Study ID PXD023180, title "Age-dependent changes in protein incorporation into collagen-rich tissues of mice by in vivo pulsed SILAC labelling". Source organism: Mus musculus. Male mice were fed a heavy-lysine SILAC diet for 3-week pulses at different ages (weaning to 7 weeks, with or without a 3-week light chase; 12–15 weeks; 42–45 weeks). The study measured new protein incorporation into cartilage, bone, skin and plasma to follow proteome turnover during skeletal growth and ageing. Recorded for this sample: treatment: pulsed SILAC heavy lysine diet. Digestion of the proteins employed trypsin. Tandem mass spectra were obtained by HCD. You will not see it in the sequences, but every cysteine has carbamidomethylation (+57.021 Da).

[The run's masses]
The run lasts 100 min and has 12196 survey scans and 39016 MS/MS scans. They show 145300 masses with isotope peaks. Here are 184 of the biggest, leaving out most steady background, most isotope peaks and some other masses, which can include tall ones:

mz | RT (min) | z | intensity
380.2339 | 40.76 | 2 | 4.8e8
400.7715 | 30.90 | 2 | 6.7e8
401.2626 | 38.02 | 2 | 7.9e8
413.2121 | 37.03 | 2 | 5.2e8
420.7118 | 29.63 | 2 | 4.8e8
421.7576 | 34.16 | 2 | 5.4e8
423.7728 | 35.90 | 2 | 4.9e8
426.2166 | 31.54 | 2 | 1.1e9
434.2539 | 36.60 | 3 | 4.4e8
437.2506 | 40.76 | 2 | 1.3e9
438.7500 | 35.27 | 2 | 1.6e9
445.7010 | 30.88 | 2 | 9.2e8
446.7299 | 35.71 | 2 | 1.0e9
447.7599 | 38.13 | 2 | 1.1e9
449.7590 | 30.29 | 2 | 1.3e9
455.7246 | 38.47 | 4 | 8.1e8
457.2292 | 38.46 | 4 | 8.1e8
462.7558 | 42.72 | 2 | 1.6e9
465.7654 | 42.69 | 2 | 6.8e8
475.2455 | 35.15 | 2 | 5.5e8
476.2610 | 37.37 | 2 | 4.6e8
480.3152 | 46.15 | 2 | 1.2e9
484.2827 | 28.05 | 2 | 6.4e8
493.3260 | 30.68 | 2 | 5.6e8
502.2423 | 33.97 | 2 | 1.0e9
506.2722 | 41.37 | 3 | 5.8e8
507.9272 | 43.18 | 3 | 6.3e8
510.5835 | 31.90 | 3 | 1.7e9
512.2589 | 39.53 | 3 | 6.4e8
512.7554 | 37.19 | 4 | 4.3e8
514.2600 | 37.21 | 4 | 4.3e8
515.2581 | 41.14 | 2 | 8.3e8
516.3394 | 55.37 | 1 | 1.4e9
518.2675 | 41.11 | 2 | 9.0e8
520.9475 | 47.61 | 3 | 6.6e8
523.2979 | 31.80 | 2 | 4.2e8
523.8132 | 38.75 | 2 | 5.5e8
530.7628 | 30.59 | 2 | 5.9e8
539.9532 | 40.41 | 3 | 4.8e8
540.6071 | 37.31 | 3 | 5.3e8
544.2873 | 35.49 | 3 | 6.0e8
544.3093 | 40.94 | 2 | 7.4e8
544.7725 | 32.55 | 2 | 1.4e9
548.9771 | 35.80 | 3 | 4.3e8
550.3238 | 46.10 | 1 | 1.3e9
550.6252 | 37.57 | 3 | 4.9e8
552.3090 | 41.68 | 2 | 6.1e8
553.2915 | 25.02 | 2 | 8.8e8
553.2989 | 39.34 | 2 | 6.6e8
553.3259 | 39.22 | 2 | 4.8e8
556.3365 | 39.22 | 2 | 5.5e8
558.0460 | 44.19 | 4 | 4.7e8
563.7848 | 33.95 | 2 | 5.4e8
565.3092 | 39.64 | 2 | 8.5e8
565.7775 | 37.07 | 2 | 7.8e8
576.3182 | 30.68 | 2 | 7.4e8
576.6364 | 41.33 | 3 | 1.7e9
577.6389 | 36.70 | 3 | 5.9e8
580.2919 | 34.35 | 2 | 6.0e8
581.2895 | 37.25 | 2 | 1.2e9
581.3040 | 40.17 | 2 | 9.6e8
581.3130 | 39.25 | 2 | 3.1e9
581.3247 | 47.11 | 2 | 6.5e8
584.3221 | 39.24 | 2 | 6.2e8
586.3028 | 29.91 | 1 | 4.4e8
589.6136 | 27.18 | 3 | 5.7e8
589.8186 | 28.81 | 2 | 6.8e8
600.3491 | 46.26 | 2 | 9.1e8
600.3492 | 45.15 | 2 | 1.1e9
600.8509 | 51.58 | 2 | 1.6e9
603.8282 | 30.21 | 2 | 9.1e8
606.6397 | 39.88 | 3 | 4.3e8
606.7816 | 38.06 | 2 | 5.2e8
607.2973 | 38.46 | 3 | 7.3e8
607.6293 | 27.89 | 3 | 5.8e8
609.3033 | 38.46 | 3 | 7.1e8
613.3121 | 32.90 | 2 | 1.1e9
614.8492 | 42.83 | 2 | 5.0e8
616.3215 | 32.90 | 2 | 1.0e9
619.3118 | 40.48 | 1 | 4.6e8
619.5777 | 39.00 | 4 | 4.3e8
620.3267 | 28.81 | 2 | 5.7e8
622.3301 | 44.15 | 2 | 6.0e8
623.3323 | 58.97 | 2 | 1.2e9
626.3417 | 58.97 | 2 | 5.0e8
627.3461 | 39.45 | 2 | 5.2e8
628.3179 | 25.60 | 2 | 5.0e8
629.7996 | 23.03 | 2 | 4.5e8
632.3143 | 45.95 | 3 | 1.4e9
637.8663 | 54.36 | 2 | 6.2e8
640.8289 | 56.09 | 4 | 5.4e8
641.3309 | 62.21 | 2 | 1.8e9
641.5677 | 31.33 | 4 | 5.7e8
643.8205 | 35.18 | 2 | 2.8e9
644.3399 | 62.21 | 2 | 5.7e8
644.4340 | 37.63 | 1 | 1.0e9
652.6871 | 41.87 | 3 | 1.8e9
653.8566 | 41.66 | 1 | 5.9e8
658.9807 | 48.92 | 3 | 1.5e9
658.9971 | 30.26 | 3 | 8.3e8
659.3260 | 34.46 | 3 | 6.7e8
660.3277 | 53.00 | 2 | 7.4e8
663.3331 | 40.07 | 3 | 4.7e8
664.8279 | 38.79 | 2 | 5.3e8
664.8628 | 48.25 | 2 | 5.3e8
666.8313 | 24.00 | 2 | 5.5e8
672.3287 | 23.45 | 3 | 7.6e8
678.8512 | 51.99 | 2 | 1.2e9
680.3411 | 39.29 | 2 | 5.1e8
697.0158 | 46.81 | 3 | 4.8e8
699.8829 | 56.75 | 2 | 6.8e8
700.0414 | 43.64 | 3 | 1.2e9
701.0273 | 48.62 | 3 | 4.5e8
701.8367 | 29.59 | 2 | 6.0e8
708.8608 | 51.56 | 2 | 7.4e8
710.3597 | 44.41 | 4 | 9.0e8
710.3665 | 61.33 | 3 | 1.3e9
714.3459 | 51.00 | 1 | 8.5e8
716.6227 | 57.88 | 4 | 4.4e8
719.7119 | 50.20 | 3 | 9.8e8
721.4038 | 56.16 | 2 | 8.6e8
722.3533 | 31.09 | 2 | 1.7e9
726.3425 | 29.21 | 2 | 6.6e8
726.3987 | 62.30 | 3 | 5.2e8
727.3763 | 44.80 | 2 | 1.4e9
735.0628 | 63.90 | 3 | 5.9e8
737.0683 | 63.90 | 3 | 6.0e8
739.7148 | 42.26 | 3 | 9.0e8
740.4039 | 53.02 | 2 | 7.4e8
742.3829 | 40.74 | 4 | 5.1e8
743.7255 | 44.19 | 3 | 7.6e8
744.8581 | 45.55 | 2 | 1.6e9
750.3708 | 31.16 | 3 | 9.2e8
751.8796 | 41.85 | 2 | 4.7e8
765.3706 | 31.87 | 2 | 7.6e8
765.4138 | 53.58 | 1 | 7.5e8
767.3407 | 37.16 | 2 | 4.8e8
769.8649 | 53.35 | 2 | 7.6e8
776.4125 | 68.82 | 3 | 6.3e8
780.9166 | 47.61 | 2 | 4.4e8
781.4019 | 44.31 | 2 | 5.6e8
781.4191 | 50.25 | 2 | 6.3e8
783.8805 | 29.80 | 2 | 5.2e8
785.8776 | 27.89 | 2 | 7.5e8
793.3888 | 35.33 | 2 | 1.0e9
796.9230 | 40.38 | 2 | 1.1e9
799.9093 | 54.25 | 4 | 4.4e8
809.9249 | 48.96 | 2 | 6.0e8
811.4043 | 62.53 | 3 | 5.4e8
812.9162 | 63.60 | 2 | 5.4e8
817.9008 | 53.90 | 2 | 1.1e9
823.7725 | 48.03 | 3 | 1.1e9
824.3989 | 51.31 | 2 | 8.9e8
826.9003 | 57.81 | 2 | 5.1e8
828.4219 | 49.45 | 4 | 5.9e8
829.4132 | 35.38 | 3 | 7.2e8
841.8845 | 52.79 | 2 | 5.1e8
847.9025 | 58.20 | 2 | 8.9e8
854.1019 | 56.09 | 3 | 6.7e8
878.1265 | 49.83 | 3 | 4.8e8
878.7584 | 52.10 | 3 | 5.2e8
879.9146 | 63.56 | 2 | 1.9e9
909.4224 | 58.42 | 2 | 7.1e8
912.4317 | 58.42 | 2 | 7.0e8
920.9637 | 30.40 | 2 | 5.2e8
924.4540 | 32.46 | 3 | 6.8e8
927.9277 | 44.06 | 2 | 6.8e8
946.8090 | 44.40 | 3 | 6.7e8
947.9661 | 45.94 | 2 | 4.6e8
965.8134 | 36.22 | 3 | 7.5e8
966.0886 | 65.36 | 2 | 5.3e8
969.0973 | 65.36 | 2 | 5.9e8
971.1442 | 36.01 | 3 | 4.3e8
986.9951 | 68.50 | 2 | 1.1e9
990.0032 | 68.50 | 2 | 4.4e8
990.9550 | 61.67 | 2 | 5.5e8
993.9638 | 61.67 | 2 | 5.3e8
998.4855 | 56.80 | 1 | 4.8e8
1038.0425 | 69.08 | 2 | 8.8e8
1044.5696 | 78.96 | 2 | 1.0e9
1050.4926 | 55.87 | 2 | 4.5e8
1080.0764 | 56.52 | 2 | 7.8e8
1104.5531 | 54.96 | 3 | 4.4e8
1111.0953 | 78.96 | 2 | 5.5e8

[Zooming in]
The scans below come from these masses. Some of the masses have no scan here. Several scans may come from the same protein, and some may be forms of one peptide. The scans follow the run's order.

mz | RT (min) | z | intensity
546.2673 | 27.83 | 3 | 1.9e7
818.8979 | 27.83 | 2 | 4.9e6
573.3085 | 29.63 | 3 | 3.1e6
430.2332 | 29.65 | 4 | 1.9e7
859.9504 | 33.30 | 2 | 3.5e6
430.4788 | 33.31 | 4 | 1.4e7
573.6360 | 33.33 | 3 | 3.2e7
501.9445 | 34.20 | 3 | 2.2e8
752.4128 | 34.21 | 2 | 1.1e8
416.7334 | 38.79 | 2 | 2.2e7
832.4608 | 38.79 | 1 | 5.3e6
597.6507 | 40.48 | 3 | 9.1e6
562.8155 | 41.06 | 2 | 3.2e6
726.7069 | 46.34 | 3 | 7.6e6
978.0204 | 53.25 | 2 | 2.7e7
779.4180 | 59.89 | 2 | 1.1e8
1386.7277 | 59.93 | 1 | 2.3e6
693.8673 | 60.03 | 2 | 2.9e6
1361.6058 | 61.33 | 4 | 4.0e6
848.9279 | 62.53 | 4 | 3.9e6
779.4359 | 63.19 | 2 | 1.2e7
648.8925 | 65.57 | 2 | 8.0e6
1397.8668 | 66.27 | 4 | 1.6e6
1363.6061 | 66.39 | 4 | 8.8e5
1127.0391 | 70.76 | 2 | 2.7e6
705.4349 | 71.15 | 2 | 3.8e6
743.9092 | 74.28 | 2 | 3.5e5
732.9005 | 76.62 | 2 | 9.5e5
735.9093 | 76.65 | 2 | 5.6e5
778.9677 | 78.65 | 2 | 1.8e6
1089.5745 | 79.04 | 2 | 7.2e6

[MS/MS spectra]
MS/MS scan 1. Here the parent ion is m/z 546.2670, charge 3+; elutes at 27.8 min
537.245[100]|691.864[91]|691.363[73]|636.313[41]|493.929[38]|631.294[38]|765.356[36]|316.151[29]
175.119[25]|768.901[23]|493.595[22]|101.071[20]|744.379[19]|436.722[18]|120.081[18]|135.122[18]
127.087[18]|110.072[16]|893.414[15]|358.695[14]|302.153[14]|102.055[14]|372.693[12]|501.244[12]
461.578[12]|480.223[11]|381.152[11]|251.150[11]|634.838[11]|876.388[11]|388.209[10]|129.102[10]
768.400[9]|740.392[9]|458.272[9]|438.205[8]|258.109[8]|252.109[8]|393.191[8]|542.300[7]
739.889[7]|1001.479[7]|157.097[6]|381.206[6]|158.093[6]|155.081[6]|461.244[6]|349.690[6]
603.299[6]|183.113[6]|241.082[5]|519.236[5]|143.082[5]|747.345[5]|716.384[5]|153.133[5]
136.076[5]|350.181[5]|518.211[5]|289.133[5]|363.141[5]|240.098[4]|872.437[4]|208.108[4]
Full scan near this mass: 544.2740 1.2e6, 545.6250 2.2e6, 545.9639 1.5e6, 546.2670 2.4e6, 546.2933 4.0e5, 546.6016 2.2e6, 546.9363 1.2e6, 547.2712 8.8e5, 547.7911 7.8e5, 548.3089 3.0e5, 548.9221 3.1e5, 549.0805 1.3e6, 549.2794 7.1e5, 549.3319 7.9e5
Interpreted peaks:
175.12 → y1+
393.19 → y3+
480.22 → y4+
537.25 → y5+
636.31 → y6+
765.36 → y7+
893.41 → y8+
251.15 → b2+
388.21 → b3+
631.29 → b5+
316.15 → b5++
744.38 → b6+
372.69 → b6++
872.44 → b7+
436.72 → b7++
1001.48 → b8+
501.24 → b8++
158.09 → y1-NH3+
289.13 → y2-NH3+
519.24 → y5-H2O+
747.35 → y7-H2O+
876.39 → y8-NH3+
438.21 → y8-H2O++
603.30 → a5+
716.38 → a6+
129.10 → int(VG-CO)
157.10 → int(VG)
240.10 → int(QE-H2O)
252.11 → int(HN)
258.11 → int(QE)
363.14 → int(HNE-H2O)
381.15 → int(HNE)
518.21 → int(HHNE)
101.07 → imm Q
102.06 → imm E
110.07 → imm H
Ranked matches:
1) LHHNEIQEVGSSMR | 99%
From: Fibromodulin (Fmod, P50608)

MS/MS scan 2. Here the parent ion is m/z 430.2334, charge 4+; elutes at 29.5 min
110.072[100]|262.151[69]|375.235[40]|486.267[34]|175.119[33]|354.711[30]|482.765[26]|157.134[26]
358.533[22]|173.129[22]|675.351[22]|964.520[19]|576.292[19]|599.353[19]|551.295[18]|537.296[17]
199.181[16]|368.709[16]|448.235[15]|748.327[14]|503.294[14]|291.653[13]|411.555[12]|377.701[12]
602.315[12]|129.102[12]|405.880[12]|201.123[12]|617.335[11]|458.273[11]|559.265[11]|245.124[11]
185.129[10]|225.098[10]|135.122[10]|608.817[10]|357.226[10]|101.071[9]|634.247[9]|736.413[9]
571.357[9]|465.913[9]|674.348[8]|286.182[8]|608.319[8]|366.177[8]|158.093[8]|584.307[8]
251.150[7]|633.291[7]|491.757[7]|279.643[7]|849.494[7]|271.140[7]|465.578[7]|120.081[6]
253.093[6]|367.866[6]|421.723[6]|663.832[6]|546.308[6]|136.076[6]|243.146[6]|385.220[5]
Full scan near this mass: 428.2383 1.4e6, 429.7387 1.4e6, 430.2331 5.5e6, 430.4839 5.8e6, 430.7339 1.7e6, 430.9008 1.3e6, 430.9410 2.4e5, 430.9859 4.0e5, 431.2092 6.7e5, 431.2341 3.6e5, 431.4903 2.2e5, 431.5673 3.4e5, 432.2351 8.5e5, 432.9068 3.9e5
Interpreted peaks:
175.12 → y1+
262.15 → y2+
375.24 → y3+
503.29 → y4+
617.34 → y5+
377.70 → y6++
491.76 → y8++
411.56 → y10+++
201.12 → b2+
357.23 → b3+
486.27 → b4+
599.35 → b5+
736.41 → b6+
368.71 → b6++
849.49 → b7+
964.52 → b8+
482.77 → b8++
551.30 → b9++
367.87 → b9+++
608.32 → b10++
405.88 → b10+++
158.09 → y1-NH3+
245.12 → y2-NH3+
243.15 → y4-H2O++
663.83 → b11-NH3++
173.13 → a2+
458.27 → a4+
571.36 → a5+
225.10 → int(DH-CO)
251.15 → int(LH)
253.09 → int(DH)
366.18 → int(HLD)
101.07 → imm Q
110.07 → imm H
608.82 → b10++ M+1
Ranked matches:
1) SLRELHLDHNQISR | 99%
From: Fibromodulin (Fmod, P50608)

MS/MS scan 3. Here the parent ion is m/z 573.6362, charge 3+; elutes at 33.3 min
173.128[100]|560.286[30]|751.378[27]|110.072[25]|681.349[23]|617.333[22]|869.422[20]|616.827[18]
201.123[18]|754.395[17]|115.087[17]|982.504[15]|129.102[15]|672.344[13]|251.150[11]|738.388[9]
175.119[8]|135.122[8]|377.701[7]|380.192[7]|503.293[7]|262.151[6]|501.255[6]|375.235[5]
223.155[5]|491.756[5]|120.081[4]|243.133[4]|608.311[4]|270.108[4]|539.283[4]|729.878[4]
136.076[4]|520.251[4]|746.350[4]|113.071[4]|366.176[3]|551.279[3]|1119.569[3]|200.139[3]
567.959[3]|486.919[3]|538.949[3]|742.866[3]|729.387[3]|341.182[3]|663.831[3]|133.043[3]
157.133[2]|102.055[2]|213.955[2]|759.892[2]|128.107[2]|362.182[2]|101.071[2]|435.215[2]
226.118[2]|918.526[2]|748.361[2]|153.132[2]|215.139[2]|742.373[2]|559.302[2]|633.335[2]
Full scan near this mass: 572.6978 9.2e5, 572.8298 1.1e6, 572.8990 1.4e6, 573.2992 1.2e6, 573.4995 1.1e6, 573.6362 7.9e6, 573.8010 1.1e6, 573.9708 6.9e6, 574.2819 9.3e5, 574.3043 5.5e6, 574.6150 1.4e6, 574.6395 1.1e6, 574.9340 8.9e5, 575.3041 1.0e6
Compared with scan 2, this peptide measures about 0.98 Da heavier. Recurring here: scan 2's b2+, y1+, y2+, y3+, y4+, y5+, y6++ and y8++.
Interpreted peaks:
175.12 → y1+
262.15 → y2+
375.24 → y3+
503.29 → y4+
617.33 → y5+
754.40 → y6+
377.70 → y6++
869.42 → y7+
435.22 → y7++
982.50 → y8+
491.76 → y8++
1119.57 → y9+
560.29 → y9++
616.83 → y10++
681.35 → y11++
759.89 → y12++
201.12 → b2+
551.28 → y9-H2O++
608.31 → y10-NH3++
672.34 → y11-H2O++
751.38 → y12-NH3++
341.18 → b3-NH3+
663.83 → b11-H2O++
173.13 → a2+
567.96 → p-NH3+++
215.14 → int(EL-CO)
223.16 → int(LH-CO)
243.13 → int(EL)
251.15 → int(LH)
362.18 → int(ELH-H2O)
366.18 → int(HLD)
380.19 → int(ELH)
101.07 → imm Q
102.06 → imm E
110.07 → imm H
Ranked matches:
1) SLR[Deamidated]ELHLDHNQISR | 90%
From: Fibromodulin (Fmod, P50608)

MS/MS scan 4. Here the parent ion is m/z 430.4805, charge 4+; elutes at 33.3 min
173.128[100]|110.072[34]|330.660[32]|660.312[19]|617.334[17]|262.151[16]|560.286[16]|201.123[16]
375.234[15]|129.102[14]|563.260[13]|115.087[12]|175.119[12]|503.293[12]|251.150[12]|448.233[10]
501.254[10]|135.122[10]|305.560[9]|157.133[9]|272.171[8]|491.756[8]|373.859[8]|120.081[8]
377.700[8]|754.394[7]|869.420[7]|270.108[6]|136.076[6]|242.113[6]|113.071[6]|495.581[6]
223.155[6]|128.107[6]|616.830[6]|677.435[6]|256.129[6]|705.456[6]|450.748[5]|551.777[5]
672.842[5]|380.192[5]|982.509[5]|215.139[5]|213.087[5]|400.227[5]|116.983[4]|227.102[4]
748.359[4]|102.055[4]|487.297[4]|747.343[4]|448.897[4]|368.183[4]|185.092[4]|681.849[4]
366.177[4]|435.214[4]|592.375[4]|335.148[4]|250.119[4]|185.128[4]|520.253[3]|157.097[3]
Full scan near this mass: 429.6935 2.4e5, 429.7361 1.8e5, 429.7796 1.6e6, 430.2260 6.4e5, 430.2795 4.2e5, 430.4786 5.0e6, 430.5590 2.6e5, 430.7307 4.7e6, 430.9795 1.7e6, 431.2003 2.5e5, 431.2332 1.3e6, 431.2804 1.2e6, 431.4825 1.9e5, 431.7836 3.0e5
The same neutral mass as scan 3, in a different charge state and at about the same time. Shared peaks include that scan's y6+, y6++, y7+, y7++, y8+, y8++, y9++ and y10++.
Interpreted peaks:
175.12 → y1+
262.15 → y2+
375.23 → y3+
503.29 → y4+
617.33 → y5+
754.39 → y6+
377.70 → y6++
869.42 → y7+
435.21 → y7++
982.51 → y8+
491.76 → y8++
560.29 → y9++
373.86 → y9+++
616.83 → y10++
201.12 → b2+
448.90 → b11+++
173.13 → a2+
223.16 → int(LH-CO)
251.15 → int(LH)
366.18 → int(HLD)
380.19 → int(ELH)
102.06 → imm E
110.07 → imm H
Ranked matches:
1) SLR[Deamidated]ELHLDHNQISR | 90%
From: Fibromodulin (Fmod, P50608)

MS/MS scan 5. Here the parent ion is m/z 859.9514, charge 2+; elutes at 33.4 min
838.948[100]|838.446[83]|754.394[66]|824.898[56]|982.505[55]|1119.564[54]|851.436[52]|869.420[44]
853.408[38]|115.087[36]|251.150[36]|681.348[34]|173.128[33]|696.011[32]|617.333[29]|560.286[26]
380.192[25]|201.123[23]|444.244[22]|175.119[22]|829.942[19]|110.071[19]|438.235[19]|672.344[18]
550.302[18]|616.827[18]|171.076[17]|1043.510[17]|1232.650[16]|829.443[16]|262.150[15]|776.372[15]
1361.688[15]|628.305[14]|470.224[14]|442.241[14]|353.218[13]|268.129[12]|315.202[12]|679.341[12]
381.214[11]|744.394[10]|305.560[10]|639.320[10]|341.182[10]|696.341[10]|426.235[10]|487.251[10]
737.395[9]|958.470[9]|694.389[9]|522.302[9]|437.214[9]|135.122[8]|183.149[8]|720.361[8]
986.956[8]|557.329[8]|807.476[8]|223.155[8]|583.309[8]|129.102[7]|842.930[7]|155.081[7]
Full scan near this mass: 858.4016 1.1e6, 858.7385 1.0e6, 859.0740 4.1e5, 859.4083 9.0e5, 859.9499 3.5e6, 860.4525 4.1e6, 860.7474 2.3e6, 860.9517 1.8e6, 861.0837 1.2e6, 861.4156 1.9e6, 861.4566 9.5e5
Same neutral mass as scan 3, in a different charge state and at about the same time. Recurring here: scan 3's y5+, y6+, y7+, y8+, y9+, y9++, y10++ and y11++.
Interpreted peaks:
175.12 → y1+
262.15 → y2+
617.33 → y5+
754.39 → y6+
869.42 → y7+
982.51 → y8+
1119.56 → y9+
560.29 → y9++
1232.65 → y10+
616.83 → y10++
1361.69 → y11+
681.35 → y11++
201.12 → b2+
487.25 → b4+
737.40 → b6+
672.34 → y11-H2O++
341.18 → b3-NH3+
470.22 → b4-NH3+
583.31 → b5-NH3+
720.36 → b6-NH3+
173.13 → a2+
851.44 → p-NH3++
223.16 → int(LH-CO)
251.15 → int(LH)
380.19 → int(ELH)
110.07 → imm H
Ranked matches:
1) SLR[Deamidated]ELHLDHNQISR | 90%
From: Fibromodulin (Fmod, P50608)

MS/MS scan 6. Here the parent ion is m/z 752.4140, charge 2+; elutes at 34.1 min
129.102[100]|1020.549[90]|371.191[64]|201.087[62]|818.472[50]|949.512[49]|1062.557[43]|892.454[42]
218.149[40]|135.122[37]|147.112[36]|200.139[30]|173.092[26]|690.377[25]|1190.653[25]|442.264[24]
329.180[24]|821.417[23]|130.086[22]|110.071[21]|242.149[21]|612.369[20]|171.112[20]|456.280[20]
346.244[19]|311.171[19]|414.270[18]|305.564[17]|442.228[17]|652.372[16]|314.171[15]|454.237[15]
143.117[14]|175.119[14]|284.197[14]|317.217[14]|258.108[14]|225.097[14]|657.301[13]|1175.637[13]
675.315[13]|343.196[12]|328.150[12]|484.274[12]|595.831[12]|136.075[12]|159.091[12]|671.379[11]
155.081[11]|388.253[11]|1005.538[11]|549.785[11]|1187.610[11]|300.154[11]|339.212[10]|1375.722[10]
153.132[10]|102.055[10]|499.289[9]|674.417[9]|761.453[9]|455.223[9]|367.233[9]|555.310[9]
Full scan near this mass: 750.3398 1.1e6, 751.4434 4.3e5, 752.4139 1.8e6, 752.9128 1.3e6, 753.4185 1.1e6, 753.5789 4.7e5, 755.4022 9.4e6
Interpreted peaks:
147.11 → y1+
218.15 → y2+
317.22 → y3+
388.25 → y4+
690.38 → y8+
821.42 → y9+
892.45 → y10+
1005.54 → y11+
1062.56 → y12+
1175.64 → y13+
1375.72 → y15+
200.14 → b2+
329.18 → b3+
442.26 → b4+
499.29 → b5+
612.37 → b6+
1187.61 → b13+
129.10 → y1-H2O+
130.09 → y1-NH3+
311.17 → b3-H2O+
549.79 → b12-H2O++
414.27 → a4+
242.15 → int(GIA)
284.20 → int(IGI)
300.15 → int(EIG)
314.17 → int(AEI)
343.20 → int(TAVA)
371.19 → int(AEIG)
102.06 → imm E
Ranked matches:
1) KAEIGIAMGSGTAVAK | 99%
From: Sarcoplasmic/endoplasmic reticulum calcium ATPase 1 (Atp2a1, Q8R429) (or a close relative)

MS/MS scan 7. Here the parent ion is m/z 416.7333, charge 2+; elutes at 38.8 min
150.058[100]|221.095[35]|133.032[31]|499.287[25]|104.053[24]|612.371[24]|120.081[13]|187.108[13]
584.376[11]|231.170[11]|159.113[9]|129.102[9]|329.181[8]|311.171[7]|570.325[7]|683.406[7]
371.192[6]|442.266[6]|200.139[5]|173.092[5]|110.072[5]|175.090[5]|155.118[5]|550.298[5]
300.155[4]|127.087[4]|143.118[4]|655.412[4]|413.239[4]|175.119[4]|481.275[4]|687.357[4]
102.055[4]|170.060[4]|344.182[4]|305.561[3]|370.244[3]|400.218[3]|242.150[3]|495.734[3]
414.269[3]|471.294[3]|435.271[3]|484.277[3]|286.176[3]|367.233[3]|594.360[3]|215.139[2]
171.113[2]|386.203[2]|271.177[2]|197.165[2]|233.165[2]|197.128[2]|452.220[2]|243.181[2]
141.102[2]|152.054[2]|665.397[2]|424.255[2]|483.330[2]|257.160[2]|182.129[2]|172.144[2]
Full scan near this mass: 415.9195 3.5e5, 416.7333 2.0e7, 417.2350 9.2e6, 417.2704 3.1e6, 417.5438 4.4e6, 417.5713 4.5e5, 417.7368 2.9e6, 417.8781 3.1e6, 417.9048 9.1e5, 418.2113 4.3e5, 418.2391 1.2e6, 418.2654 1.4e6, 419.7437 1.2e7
Compared with scan 6, the neutral mass is about 671.36 Da lighter. Shared peaks include scan 6's b2+, b3+, b4+, b5+ and b6+. Shifted by that mass: that scan's y9+ to 150.06 (y1+ here), y10+ to 221.10 (y2+ here).
Interpreted peaks:
150.06 → y1+
221.10 → y2+
200.14 → b2+
329.18 → b3+
442.27 → b4+
499.29 → b5+
612.37 → b6+
683.41 → b7+
182.13 → b2-H2O+
311.17 → b3-H2O+
424.26 → b4-H2O+
481.28 → b5-H2O+
594.36 → b6-H2O+
665.40 → b7-H2O+
172.14 → a2+
414.27 → a4+
471.29 → a5+
584.38 → a6+
655.41 → a7+
143.12 → int(IG-CO)
171.11 → int(IG)
242.15 → int(GIA)
300.16 → int(EIG)
371.19 → int(AEIG)
413.24 → int(EIGI)
102.06 → imm E
104.05 → imm M
Ranked matches:
1) KAEIGIAM | 99%
From: Sarcoplasmic/endoplasmic reticulum calcium ATPase 1 (Atp2a1, Q8R429) (or a close relative)

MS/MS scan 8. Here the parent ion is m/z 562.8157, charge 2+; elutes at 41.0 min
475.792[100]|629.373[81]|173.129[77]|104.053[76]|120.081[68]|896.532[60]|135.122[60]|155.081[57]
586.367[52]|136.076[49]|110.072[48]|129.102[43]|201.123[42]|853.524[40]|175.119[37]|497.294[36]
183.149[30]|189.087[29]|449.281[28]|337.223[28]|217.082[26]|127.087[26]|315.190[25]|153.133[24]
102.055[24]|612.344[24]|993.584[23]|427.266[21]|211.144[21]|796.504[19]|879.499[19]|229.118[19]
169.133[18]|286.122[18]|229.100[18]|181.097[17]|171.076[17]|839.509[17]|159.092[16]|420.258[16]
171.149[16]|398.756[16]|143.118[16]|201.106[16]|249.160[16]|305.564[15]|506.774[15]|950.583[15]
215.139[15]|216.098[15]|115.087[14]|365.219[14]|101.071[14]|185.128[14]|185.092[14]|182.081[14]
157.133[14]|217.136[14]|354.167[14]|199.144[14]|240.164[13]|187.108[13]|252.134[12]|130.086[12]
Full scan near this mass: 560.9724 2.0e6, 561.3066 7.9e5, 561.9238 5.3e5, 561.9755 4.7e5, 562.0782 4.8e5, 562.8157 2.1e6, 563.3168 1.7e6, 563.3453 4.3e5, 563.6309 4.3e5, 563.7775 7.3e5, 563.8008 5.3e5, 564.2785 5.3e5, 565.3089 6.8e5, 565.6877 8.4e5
Interpreted peaks:
175.12 → y1+
629.37 → y5+
315.19 → y5++
839.51 → y7+
420.26 → y7++
896.53 → y8+
993.58 → y9+
497.29 → y9++
229.10 → b2+
286.12 → b3+
612.34 → y5-NH3+
879.50 → y8-NH3+
201.11 → a2+
252.13 → int(PGP)
365.22 → int(PGPL)
104.05 → imm M
Ranked matches:
1) MPGPLPR[Deamidated]SLR | 90%
From: Fibromodulin (Fmod, P50608)

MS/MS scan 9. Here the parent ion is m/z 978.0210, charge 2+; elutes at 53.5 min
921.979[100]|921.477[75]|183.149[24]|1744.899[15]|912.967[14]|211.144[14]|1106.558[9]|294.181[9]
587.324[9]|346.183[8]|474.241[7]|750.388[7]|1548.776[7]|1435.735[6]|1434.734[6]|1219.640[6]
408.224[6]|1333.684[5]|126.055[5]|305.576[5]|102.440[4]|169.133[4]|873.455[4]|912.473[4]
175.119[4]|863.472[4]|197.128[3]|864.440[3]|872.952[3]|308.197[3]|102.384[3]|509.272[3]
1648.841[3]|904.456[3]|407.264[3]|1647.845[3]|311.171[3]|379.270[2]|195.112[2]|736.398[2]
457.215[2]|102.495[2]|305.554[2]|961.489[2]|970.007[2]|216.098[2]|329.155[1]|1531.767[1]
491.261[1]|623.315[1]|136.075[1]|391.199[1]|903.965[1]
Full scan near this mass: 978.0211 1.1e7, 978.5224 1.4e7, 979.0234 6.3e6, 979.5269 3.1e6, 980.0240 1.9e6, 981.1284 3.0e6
Interpreted peaks:
175.12 → y1+
346.18 → y3+
474.24 → y4+
587.32 → y5+
750.39 → y6+
863.47 → y7+
1106.56 → y9+
1219.64 → y10+
1333.68 → y11+
1434.73 → y12+
1548.78 → y13+
1647.85 → y14+
1744.90 → y15+
872.95 → y15++
921.48 → y16++
211.14 → b2+
308.20 → b3+
407.26 → b4+
736.40 → b7+
329.16 → y3-NH3+
457.22 → y4-NH3+
864.44 → y15-NH3++
912.47 → y16-H2O++
912.97 → y16-NH3++
961.49 → b9-NH3+
183.15 → a2+
379.27 → a4+
169.13 → int(PV-CO)
195.11 → int(PP)
197.13 → int(PV)
216.10 → int(NT)
294.18 → int(PPV)
311.17 → int(PVN)
391.20 → int(NLY)
408.22 → int(PPVN)
509.27 → int(PPVNT)
623.32 → int(PPVNTN)
136.08 → imm Y
873.46 → y15++ M+1
921.98 → y16++ M+1
1435.74 → y12+ M+1
1648.84 → y14+ M+1
Ranked matches:
1) IPPVNTNLENLYLQGNR | 99%
From: Fibromodulin (Fmod, P50608)

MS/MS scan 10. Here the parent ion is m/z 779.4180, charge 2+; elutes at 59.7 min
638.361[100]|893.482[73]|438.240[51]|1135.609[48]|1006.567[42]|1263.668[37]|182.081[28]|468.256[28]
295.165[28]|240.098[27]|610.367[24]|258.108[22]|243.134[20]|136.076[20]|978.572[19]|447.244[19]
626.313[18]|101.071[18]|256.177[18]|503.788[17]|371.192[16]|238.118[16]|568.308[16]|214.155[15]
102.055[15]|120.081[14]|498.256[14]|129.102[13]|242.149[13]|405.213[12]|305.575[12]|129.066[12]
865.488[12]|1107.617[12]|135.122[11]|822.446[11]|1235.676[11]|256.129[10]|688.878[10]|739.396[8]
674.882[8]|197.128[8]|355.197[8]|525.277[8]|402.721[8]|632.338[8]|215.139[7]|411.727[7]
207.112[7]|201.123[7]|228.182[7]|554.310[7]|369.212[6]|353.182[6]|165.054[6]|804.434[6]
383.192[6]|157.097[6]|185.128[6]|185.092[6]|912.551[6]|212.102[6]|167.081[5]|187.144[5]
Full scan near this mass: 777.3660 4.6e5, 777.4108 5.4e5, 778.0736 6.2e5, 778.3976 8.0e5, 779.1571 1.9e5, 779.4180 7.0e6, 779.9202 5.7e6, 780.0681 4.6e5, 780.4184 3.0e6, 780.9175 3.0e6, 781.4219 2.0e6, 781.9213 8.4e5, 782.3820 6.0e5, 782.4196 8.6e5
Interpreted peaks:
182.08 → y1+
295.17 → y2+
256.18 → b2+
468.26 → b4+
525.28 → b5+
638.36 → b6+
822.45 → b8+
411.73 → b8++
893.48 → b9+
447.24 → b9++
1006.57 → b10+
503.79 → b10++
1135.61 → b11+
568.31 → b11++
1263.67 → b12+
632.34 → b12++
688.88 → b13++
405.21 → y3-H2O+
804.43 → b8-H2O+
402.72 → b8-H2O++
438.24 → b9-H2O++
228.18 → a2+
610.37 → a6+
865.49 → a9+
978.57 → a10+
1107.62 → a11+
1235.68 → a12+
157.10 → int(PS-CO)
167.08 → int(PS-H2O)
185.09 → int(PS)
185.13 → int(AL)
197.13 → int(VP)
214.16 → int(QL-CO)
215.14 → int(LE-CO)
238.12 → int(PSA-H2O)
240.10 → int(EQ-H2O)
242.15 → int(QL)
243.13 → int(LE)
256.13 → int(PSA)
258.11 → int(EQ)
353.18 → int(LEQ-H2O)
355.20 → int(GLPS)
369.21 → int(LPSA)
371.19 → int(LEQ)
383.19 → int(PDGL)
498.26 → int(PSALE)
626.31 → int(PSALEQ)
101.07 → imm Q
102.06 → imm E
136.08 → imm Y
Ranked matches:
1) RVPDGLPSALEQLY | 99%
From: Fibromodulin (Fmod, P50608)

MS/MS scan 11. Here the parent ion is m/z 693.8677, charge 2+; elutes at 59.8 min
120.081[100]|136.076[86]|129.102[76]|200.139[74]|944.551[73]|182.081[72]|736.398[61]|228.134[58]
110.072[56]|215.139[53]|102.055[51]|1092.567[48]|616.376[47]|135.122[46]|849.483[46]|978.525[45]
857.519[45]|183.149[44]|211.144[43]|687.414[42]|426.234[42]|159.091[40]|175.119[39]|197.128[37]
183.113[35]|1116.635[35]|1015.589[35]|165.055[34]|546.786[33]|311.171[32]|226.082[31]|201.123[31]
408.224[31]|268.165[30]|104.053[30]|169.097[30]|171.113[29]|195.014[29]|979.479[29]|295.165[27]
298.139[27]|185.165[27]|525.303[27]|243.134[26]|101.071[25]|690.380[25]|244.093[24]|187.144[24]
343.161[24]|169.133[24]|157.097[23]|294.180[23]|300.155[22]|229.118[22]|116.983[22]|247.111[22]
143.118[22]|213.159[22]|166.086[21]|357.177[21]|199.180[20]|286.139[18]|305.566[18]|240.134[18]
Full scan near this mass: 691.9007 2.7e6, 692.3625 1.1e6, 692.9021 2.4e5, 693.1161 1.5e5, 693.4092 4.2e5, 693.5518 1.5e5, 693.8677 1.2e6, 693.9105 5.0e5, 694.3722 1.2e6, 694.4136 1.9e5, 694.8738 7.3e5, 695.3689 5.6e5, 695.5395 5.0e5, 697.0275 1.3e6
Relative to scan 9, the neutral mass is about 568.31 Da lighter. Shared peaks include that scan's b2+ and b7+. Moved by the same mass: scan 9's y6+ to 182.08 (y1+ here), y7+ to 295.17 (y2+ here).
Interpreted peaks:
182.08 → y1+
295.17 → y2+
211.14 → b2+
736.40 → b7+
849.48 → b8+
978.53 → b9+
1092.57 → b10+
183.15 → a2+
102.06 → imm E
136.08 → imm Y
Ranked matches:
1) IPPVNTNLENLY | 99%
From: Fibromodulin (Fmod, P50608)

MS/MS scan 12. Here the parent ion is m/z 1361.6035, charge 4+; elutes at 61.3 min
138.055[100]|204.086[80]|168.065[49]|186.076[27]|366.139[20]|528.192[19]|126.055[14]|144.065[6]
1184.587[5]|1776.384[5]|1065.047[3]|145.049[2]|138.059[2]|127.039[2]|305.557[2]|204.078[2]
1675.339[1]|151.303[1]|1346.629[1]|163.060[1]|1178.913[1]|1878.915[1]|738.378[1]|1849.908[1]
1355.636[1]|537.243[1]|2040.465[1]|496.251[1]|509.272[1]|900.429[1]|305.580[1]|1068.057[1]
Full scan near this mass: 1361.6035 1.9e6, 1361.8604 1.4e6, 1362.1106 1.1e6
Interpreted peaks: none made
Ranked matches: unassigned

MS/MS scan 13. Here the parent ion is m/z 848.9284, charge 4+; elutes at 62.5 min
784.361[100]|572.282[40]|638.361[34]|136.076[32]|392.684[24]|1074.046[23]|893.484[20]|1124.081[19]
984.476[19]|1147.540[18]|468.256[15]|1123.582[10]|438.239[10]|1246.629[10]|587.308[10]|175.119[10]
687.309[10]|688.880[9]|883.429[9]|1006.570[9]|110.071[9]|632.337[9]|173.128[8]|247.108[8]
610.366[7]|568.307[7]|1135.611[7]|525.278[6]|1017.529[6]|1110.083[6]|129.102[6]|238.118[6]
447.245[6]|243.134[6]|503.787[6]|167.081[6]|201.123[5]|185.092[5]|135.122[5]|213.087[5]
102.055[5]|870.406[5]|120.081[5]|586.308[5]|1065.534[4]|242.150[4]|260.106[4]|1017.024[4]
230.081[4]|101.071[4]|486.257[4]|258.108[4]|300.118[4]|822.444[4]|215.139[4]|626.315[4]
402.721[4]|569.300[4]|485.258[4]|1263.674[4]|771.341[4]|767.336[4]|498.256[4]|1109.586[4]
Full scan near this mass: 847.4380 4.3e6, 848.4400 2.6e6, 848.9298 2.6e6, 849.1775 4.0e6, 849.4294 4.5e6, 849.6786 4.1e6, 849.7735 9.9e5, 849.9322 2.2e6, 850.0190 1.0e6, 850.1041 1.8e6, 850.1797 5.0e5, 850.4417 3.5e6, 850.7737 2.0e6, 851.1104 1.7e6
Against scan 10, the neutral mass is about 1834.86 Da heavier. Recurring here: that scan's b9++, b10+, b10++, b11+, b11++, b12+, b12++ and b13++.
Interpreted peaks:
175.12 → y1+
572.28 → y4+
687.31 → y5+
784.36 → y6+
392.68 → y6++
883.43 → y7+
984.48 → y8+
1147.54 → y9+
468.26 → b4+
525.28 → b5+
638.36 → b6+
822.44 → b8+
893.48 → b9+
447.25 → b9++
1006.57 → b10+
503.79 → b10++
1135.61 → b11+
568.31 → b11++
1263.67 → b12+
632.34 → b12++
688.88 → b13++
1017.02 → b18++
1074.05 → b19++
1123.58 → b20++
767.34 → y6-NH3+
120.08 → b2-NH3++
402.72 → b8-H2O++
438.24 → b9-H2O++
610.37 → a6+
167.08 → int(PS-H2O)
173.13 → int(TV-CO)
185.09 → int(PS)
201.12 → int(TV)
213.09 → int(PD)
215.14 → int(LE-CO)
242.15 → int(QL)
243.13 → int(LE)
258.11 → int(EQ)
300.12 → int(PDS)
498.26 → int(PSALE)
626.32 → int(PSALEQ)
101.07 → imm Q
102.06 → imm E
110.07 → imm H
136.08 → imm Y
1017.53 → b18++ M+1
1124.08 → b20++ M+1
Ranked matches:
1) RVPDGLPSALEQLYLEHNNVYTVPDSYFR | 99%
From: Fibromodulin (Fmod, P50608)

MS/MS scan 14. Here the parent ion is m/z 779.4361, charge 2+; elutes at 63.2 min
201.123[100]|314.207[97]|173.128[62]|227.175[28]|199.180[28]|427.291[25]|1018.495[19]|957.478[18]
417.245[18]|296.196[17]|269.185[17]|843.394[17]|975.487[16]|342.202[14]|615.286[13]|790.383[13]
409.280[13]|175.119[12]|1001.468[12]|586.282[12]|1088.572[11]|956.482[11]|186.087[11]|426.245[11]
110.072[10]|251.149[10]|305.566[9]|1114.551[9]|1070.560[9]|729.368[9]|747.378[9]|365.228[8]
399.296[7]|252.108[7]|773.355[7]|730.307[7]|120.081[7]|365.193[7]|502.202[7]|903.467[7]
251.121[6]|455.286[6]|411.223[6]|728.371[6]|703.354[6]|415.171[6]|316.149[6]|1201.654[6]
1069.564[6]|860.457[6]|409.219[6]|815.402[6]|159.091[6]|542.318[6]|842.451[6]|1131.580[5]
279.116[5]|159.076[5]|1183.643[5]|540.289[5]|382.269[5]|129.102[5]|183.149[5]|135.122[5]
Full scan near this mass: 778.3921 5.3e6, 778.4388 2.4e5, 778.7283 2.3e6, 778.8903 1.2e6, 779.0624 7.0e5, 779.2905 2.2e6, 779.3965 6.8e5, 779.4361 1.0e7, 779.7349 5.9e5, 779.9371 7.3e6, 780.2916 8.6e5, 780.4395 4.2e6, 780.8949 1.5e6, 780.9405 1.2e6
Interpreted peaks:
426.25 → y3+
540.29 → y4+
703.35 → y5+
790.38 → y6+
903.47 → y7+
1018.50 → y8+
1131.58 → y9+
201.12 → b2+
314.21 → b3+
427.29 → b4+
159.08 → y1-NH3+
409.22 → y3-NH3+
773.36 → y6-NH3+
1001.47 → y8-NH3+
1114.55 → y9-NH3+
296.20 → b3-H2O+
409.28 → b4-H2O+
173.13 → a2+
399.30 → a4+
199.18 → int(LI-CO)
227.18 → int(LI)
251.15 → int(HL)
252.11 → int(NH)
316.15 → int(DLS)
342.20 → int(LLD)
365.19 → int(NHL)
415.17 → int(YNH)
455.29 → int(ILLD)
502.20 → int(SYNH)
110.07 → imm H
Ranked matches:
1) SLILLDLSYNHLR[Deamidated] | 85%
From: Fibromodulin (Fmod, P50608)

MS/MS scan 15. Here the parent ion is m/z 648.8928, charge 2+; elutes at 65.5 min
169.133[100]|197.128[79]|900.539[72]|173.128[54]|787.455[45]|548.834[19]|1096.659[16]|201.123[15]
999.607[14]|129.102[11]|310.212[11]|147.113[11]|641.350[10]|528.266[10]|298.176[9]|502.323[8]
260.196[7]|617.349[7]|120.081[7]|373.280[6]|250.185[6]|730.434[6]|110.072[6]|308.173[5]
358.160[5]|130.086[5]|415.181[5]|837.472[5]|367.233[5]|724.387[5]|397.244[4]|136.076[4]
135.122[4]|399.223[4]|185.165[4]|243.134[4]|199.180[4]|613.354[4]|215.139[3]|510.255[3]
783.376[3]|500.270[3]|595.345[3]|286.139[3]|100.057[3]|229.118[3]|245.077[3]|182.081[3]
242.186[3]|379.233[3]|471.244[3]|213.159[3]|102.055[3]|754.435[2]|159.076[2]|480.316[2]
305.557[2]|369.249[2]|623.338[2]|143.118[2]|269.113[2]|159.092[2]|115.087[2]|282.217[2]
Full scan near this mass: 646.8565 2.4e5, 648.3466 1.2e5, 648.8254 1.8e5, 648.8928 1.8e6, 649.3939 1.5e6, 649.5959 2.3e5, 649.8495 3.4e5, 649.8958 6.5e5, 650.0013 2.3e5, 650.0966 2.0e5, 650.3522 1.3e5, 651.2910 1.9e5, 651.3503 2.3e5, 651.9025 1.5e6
Interpreted peaks:
147.11 → y1+
260.20 → y2+
373.28 → y3+
502.32 → y4+
617.35 → y5+
730.43 → y6+
787.46 → y7+
900.54 → y8+
999.61 → y9+
1096.66 → y10+
548.83 → y10++
201.12 → b2+
298.18 → b3+
397.24 → b4+
129.10 → y1-H2O+
130.09 → y1-NH3+
242.19 → y2-H2O+
379.23 → b4-H2O+
173.13 → a2+
369.25 → a4+
169.13 → int(PV-CO)
185.17 → int(VI-CO)
197.13 → int(PV)
213.16 → int(VI)
215.14 → int(EL-CO)
229.12 → int(LD)
243.13 → int(EL)
245.08 → int(DE)
286.14 → int(GLD)
310.21 → int(LPV)
358.16 → int(LDE)
367.23 → int(PVIG)
399.22 → int(IGLD)
415.18 → int(GLDE)
471.24 → int(LDEL)
480.32 → int(PVIGL)
595.35 → int(PVIGLD)
102.06 → imm E
Ranked matches:
1) SLPVIGLDELLK | 99%
From: Sarcoplasmic/endoplasmic reticulum calcium ATPase 1 (Atp2a1, Q8R429)

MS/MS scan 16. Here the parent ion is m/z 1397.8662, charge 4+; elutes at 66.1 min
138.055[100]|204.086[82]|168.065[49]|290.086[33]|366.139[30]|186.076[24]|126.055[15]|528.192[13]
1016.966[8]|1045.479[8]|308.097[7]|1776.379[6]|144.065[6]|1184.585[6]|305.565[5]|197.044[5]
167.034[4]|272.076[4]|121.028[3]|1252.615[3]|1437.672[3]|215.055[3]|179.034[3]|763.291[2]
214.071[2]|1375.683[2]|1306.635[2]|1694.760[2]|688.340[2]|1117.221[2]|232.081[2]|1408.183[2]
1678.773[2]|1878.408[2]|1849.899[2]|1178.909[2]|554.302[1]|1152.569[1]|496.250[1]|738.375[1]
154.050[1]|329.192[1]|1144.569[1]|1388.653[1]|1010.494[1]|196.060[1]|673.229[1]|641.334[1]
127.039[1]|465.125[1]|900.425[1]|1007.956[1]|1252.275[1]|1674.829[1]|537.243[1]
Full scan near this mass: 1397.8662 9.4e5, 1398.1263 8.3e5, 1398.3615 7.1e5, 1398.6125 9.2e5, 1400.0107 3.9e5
Interpreted peaks: none made
Ranked matches: unidentified

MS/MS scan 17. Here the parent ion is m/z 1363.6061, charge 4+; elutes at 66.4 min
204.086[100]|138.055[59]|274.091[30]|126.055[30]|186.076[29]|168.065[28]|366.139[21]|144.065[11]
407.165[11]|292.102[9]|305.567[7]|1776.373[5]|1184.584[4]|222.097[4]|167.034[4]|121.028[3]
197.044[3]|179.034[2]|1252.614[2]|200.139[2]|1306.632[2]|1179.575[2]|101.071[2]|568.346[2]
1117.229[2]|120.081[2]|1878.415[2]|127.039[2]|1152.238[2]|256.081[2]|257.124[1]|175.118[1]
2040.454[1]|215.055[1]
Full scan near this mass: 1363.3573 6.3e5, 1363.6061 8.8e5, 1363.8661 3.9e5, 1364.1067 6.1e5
Interpreted peaks: none made
Ranked matches: none found

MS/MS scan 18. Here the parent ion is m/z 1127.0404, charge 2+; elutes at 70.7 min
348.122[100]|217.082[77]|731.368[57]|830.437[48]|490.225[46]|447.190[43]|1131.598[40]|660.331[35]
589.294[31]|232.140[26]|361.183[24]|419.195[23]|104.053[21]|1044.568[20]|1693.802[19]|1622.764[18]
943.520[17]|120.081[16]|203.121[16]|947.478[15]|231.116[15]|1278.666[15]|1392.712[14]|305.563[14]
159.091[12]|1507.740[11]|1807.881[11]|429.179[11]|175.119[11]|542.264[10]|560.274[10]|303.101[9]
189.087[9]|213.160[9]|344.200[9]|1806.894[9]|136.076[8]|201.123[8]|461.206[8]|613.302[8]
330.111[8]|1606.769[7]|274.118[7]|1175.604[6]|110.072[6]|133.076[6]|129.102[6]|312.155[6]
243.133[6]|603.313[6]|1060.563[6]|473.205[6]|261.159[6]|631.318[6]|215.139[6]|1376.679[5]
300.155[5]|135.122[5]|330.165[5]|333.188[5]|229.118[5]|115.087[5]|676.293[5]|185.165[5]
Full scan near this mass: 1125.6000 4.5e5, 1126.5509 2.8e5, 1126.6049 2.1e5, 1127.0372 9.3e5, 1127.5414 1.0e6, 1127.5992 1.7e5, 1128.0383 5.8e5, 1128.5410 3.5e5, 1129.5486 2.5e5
Interpreted peaks:
175.12 → y1+
232.14 → y2+
361.18 → y3+
490.23 → y4+
589.29 → y5+
660.33 → y6+
731.37 → y7+
830.44 → y8+
943.52 → y9+
1044.57 → y10+
1131.60 → y11+
1278.67 → y12+
1392.71 → y13+
1507.74 → y14+
1622.76 → y15+
1693.80 → y16+
1806.89 → y17+
217.08 → b2+
348.12 → b3+
447.19 → b4+
560.27 → b5+
631.32 → b6+
330.11 → b3-H2O+
429.18 → b4-H2O+
542.26 → b5-H2O+
613.30 → b6-H2O+
189.09 → a2+
419.20 → a4+
603.31 → a6+
185.17 → int(VL-CO)
201.12 → int(VE-CO)
203.12 → int(MV-CO)
213.16 → int(VL)
215.14 → int(TI)
229.12 → int(VE)
231.12 → int(MV)
300.16 → int(LAD)
344.20 → int(MVL)
104.05 → imm M
120.08 → imm F
Ranked matches:
1) SEMVLADDNFSTIVAAVEEGR | 99%
From: Sarcoplasmic/endoplasmic reticulum calcium ATPase 1 (Atp2a1, Q8R429) (or a close relative)

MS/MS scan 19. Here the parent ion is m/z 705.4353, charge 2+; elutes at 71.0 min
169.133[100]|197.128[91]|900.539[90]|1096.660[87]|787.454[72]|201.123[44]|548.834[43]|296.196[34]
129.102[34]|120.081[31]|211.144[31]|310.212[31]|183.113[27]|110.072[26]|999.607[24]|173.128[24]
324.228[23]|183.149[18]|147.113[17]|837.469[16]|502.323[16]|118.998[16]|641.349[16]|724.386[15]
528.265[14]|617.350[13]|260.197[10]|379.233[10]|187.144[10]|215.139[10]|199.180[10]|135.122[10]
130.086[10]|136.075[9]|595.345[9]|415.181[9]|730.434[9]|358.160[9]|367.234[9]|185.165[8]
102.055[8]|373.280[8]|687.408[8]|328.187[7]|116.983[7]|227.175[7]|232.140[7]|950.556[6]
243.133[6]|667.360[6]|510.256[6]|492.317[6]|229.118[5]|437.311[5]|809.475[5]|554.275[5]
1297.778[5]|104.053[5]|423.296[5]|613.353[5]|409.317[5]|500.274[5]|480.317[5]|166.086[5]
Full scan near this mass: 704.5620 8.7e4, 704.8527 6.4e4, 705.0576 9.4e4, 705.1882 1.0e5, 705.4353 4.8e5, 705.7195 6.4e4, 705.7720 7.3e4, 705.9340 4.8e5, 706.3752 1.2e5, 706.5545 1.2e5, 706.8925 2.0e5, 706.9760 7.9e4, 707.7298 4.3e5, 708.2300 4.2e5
Against scan 15, the neutral mass is about 113.09 Da heavier. The peaks in common include scan 15's y4+, y5+, y6+, y7+, y8+, y9+, y10+ and y10++.
Interpreted peaks:
147.11 → y1+
260.20 → y2+
373.28 → y3+
502.32 → y4+
617.35 → y5+
730.43 → y6+
787.45 → y7+
900.54 → y8+
999.61 → y9+
1096.66 → y10+
548.83 → y10++
201.12 → b2+
129.10 → y1-H2O+
130.09 → y1-NH3+
183.11 → b2-H2O+
296.20 → b3-H2O+
492.32 → b5-H2O+
173.13 → a2+
169.13 → int(PV-CO)
183.15 → int(LP-CO)
197.13 → int(PV)
199.18 → int(LL-CO)
211.14 → int(LP)
215.14 → int(EL-CO)
227.18 → int(LL)
229.12 → int(LD)
243.13 → int(EL)
310.21 → int(LPV)
358.16 → int(LDE)
367.23 → int(PVIG)
415.18 → int(GLDE)
423.30 → int(LPVI)
480.32 → int(PVIGL)
595.35 → int(PVIGLD)
102.06 → imm E
Ranked matches:
1) ISLPVIGLDELLK | 99%
From: Sarcoplasmic/endoplasmic reticulum calcium ATPase 1 (Atp2a1, Q8R429)

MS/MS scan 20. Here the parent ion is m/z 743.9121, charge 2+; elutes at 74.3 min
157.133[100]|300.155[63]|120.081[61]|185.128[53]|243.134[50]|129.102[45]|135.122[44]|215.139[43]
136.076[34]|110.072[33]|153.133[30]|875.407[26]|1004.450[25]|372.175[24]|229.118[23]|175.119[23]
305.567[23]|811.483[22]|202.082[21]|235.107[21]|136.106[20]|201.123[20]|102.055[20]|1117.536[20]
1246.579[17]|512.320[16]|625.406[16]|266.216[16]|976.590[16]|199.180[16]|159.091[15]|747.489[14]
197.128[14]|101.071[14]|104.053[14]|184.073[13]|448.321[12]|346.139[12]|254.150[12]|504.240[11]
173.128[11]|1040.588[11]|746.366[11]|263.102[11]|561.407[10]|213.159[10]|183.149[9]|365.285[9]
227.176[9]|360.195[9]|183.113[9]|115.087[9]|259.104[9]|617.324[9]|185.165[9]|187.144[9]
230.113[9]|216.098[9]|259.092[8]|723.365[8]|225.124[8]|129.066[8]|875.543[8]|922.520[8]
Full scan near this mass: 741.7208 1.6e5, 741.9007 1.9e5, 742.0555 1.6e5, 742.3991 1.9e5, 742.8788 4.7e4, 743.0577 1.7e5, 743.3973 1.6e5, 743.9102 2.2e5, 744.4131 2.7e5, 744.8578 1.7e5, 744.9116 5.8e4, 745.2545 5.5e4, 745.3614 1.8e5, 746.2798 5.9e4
Interpreted peaks:
153.13 → y1+
266.22 → y2+
365.29 → y3+
512.32 → y4+
625.41 → y5+
811.48 → y6+
1040.59 → y8+
185.13 → b2+
300.16 → b3+
135.12 → y1-H2O+
136.11 → y1-NH3+
448.32 → y4-CH4SO+
561.41 → y5-CH4SO+
747.49 → y6-CH4SO+
875.54 → y7-CH4SO+
922.52 → y7-NH3+
976.59 → y8-CH4SO+
157.13 → a2+
360.20 → int(LM[Oxidation]V)
101.07 → imm Q
104.05 → imm M
120.08 → imm F
159.09 → imm W
Ranked matches:
1) ALDFTQWLM[Oxidation]VLK[Label:13C(6)] | 90%
From: Sarcoplasmic/endoplasmic reticulum calcium ATPase 1 (Atp2a1, Q8R429)

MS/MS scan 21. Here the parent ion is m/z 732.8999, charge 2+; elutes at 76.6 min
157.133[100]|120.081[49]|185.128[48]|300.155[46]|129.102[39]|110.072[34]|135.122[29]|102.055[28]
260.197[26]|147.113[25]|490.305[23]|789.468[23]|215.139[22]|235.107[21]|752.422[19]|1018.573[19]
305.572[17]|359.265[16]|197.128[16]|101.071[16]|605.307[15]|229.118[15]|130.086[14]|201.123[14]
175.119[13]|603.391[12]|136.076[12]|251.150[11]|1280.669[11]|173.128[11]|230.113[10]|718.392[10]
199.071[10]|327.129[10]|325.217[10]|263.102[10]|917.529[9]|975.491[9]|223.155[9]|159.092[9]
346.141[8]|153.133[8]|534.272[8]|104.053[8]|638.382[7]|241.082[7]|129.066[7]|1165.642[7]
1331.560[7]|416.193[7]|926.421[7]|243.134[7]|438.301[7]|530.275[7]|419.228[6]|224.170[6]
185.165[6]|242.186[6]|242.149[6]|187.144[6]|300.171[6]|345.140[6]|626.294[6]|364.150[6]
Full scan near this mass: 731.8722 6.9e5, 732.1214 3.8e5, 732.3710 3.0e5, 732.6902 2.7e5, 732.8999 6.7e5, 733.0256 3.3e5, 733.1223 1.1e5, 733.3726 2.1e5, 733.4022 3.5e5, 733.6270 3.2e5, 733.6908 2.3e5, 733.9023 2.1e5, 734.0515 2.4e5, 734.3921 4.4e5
Relative to scan 20, this peptide measures about 22.02 Da lighter. The peaks in common include that scan's b2+ and b3+. Shifted by that mass: that scan's y4+ to 490.31, y5+ to 603.39, y6+ to 789.47, y8+ to 1018.57.
Interpreted peaks:
147.11 → y1+
260.20 → y2+
359.27 → y3+
490.31 → y4+
603.39 → y5+
789.47 → y6+
917.53 → y7+
1018.57 → y8+
1165.64 → y9+
1280.67 → y10+
185.13 → b2+
300.16 → b3+
975.49 → b8+
129.10 → y1-H2O+
130.09 → y1-NH3+
242.19 → y2-H2O+
157.13 → a2+
201.12 → int(LD-CO)
229.12 → int(LD)
230.11 → int(TQ)
235.11 → int(DF-CO)
263.10 → int(DF)
300.17 → int(WL)
346.14 → int(DFT-H2O)
364.15 → int(DFT)
416.19 → int(TQW)
530.28 → int(WLMV)
101.07 → imm Q
104.05 → imm M
120.08 → imm F
159.09 → imm W
Ranked matches:
1) ALDFTQWLMVLK | 99%
From: Sarcoplasmic/endoplasmic reticulum calcium ATPase 1 (Atp2a1, Q8R429)
Likely also present: DTQLHLDDALRGQEDLKEQLAMVER (4+), giving y1+ 175.12, b3+ 345.14, y4+ 534.27, y5+ 605.31, y6+ 718.39

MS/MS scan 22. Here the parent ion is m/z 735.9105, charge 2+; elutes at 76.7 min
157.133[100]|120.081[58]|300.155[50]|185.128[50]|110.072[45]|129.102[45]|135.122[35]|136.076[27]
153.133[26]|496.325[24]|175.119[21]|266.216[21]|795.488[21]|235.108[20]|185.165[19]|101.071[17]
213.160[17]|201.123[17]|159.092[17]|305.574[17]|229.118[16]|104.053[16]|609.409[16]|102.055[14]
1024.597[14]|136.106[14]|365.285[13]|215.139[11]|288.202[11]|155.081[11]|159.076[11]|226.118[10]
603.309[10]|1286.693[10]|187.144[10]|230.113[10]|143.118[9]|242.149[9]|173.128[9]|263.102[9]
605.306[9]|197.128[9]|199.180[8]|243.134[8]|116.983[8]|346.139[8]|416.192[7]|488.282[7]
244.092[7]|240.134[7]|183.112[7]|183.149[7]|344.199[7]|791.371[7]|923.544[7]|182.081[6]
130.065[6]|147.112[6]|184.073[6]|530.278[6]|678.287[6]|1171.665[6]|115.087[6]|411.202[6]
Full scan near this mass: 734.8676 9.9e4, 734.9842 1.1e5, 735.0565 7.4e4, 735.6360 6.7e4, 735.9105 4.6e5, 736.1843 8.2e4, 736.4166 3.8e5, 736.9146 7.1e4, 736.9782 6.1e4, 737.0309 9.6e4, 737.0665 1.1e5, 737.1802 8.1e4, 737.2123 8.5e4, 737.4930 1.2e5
Relative to scan 21, this peptide measures about 6.02 Da heavier. Shared peaks include scan 21's b2+ and b3+. Moved by the same mass: that scan's y1+ to 153.13, y2+ to 266.22, y3+ to 365.29, y4+ to 496.33, y5+ to 609.41.
Interpreted peaks:
153.13 → y1+
266.22 → y2+
365.29 → y3+
496.33 → y4+
609.41 → y5+
795.49 → y6+
923.54 → y7+
1024.60 → y8+
1171.67 → y9+
1286.69 → y10+
185.13 → b2+
300.16 → b3+
135.12 → y1-H2O+
136.11 → y1-NH3+
157.13 → a2+
185.17 → int(VL-CO)
201.12 → int(LD-CO)
213.16 → int(VL)
229.12 → int(LD)
230.11 → int(TQ)
235.11 → int(DF-CO)
263.10 → int(DF)
344.20 → int(LMV)
416.19 → int(TQW)
530.28 → int(WLMV)
101.07 → imm Q
104.05 → imm M
120.08 → imm F
159.09 → imm W
Ranked matches:
1) ALDFTQWLMVLK[Label:13C(6)] | 99%
From: Sarcoplasmic/endoplasmic reticulum calcium ATPase 1 (Atp2a1, Q8R429)

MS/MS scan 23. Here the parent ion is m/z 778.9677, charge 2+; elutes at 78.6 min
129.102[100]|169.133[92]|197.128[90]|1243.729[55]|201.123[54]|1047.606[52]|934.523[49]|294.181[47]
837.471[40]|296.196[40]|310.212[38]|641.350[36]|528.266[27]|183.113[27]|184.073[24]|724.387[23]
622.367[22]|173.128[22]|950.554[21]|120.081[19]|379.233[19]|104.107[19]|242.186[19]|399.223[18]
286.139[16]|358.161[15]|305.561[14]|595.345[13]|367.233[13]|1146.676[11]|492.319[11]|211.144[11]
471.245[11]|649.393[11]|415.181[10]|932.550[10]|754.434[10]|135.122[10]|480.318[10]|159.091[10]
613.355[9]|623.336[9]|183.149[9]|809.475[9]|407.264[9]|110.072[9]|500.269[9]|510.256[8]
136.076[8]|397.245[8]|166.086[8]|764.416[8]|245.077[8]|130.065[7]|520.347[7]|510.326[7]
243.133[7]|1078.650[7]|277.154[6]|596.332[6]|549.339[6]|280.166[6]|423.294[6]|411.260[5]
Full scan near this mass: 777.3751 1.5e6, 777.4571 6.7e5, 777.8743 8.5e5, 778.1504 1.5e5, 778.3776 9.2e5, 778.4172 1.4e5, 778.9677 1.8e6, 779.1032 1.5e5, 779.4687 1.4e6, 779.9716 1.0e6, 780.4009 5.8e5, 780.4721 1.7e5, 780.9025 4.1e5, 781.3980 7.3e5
Compared with scan 19, the neutral mass is about 147.06 Da heavier. The peaks in common include that scan's b2+. Moved by the same mass: scan 19's y1+ to 294.18 (y2+ here), y2+ to 407.26 (y3+ here), y3+ to 520.35 (y4+ here), y4+ to 649.39 (y5+ here), y5+ to 764.42 (y6+ here).
Interpreted peaks:
166.09 → y1+
294.18 → y2+
407.26 → y3+
520.35 → y4+
649.39 → y5+
764.42 → y6+
934.52 → y8+
1047.61 → y9+
1146.68 → y10+
1243.73 → y11+
622.37 → y11++
201.12 → b2+
411.26 → b4+
510.33 → b5+
277.15 → y2-NH3+
183.11 → b2-H2O+
296.20 → b3-H2O+
492.32 → b5-H2O+
173.13 → a2+
286.14 → int(GLD)
310.21 → int(LPV)
358.16 → int(LDE)
367.23 → int(PVIG)
397.25 → int(SLPV)
399.22 → int(IGLD)
415.18 → int(GLDE)
423.29 → int(LPVI)
471.25 → int(LDEL)
480.32 → int(PVIGL)
595.35 → int(PVIGLD)
120.08 → imm F
Ranked matches:
1) ISLPVIGLDELLKF | 99%
From: Sarcoplasmic/endoplasmic reticulum calcium ATPase 1 (Atp2a1, Q8R429)

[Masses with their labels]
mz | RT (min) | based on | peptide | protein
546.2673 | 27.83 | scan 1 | LHHNEIQEVGSSMR | Fmod
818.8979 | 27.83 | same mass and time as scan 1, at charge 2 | LHHNEIQEVGSSMR | Fmod
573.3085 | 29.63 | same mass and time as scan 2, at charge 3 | SLRELHLDHNQISR | Fmod
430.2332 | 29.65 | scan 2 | SLRELHLDHNQISR | Fmod
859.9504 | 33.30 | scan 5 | SLR[Deamidated]ELHLDHNQISR | Fmod
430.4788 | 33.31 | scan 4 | SLR[Deamidated]ELHLDHNQISR | Fmod
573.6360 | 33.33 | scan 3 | SLR[Deamidated]ELHLDHNQISR | Fmod
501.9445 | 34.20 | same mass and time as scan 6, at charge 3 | KAEIGIAMGSGTAVAK | Atp2a1 (or a close relative)
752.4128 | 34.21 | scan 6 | KAEIGIAMGSGTAVAK | Atp2a1 (or a close relative)
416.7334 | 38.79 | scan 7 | KAEIGIAM | Atp2a1 (or a close relative)
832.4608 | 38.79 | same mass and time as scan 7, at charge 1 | KAEIGIAM | Atp2a1 (or a close relative)
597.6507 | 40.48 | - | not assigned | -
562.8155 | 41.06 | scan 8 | MPGPLPR[Deamidated]SLR | Fmod
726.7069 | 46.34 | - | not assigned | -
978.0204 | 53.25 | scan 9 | IPPVNTNLENLYLQGNR | Fmod
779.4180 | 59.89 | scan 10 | RVPDGLPSALEQLY | Fmod
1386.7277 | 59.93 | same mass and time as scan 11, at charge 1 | IPPVNTNLENLY | Fmod
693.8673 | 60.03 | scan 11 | IPPVNTNLENLY | Fmod
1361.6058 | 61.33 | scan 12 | not assigned | -
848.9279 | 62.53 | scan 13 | RVPDGLPSALEQLYLEHNNVYTVPDSYFR | Fmod
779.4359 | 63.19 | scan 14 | SLILLDLSYNHLR[Deamidated] | Fmod
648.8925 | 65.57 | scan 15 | SLPVIGLDELLK | Atp2a1
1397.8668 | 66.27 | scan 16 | not assigned | -
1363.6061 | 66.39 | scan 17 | not assigned | -
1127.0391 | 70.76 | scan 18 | SEMVLADDNFSTIVAAVEEGR | Atp2a1 (or a close relative)
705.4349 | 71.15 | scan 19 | ISLPVIGLDELLK | Atp2a1
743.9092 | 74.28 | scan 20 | ALDFTQWLM[Oxidation]VLK[Label:13C(6)] | Atp2a1
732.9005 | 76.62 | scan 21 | ALDFTQWLMVLK | Atp2a1
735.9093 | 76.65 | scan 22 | ALDFTQWLMVLK[Label:13C(6)] | Atp2a1
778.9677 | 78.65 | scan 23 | ISLPVIGLDELLKF | Atp2a1
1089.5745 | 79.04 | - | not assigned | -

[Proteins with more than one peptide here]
- Scans 1, 2, 3, 4, 5, 8, 9, 10, 11, 13 and 14: 8 peptides of Fibromodulin (Fmod, P50608). These scans cover residues 170-190, 207-220, 224-265 and 308-324 of its 376 residues.
- Scans 6, 7, 15, 18, 19, 20, 21, 22 and 23: 7 peptides of Sarcoplasmic/endoplasmic reticulum calcium ATPase 1 (Atp2a1, Q8R429). These scans cover residues 713-728, 731-751 and 961-986 of its 994 residues. 3 of the peptides could also come from a close relative.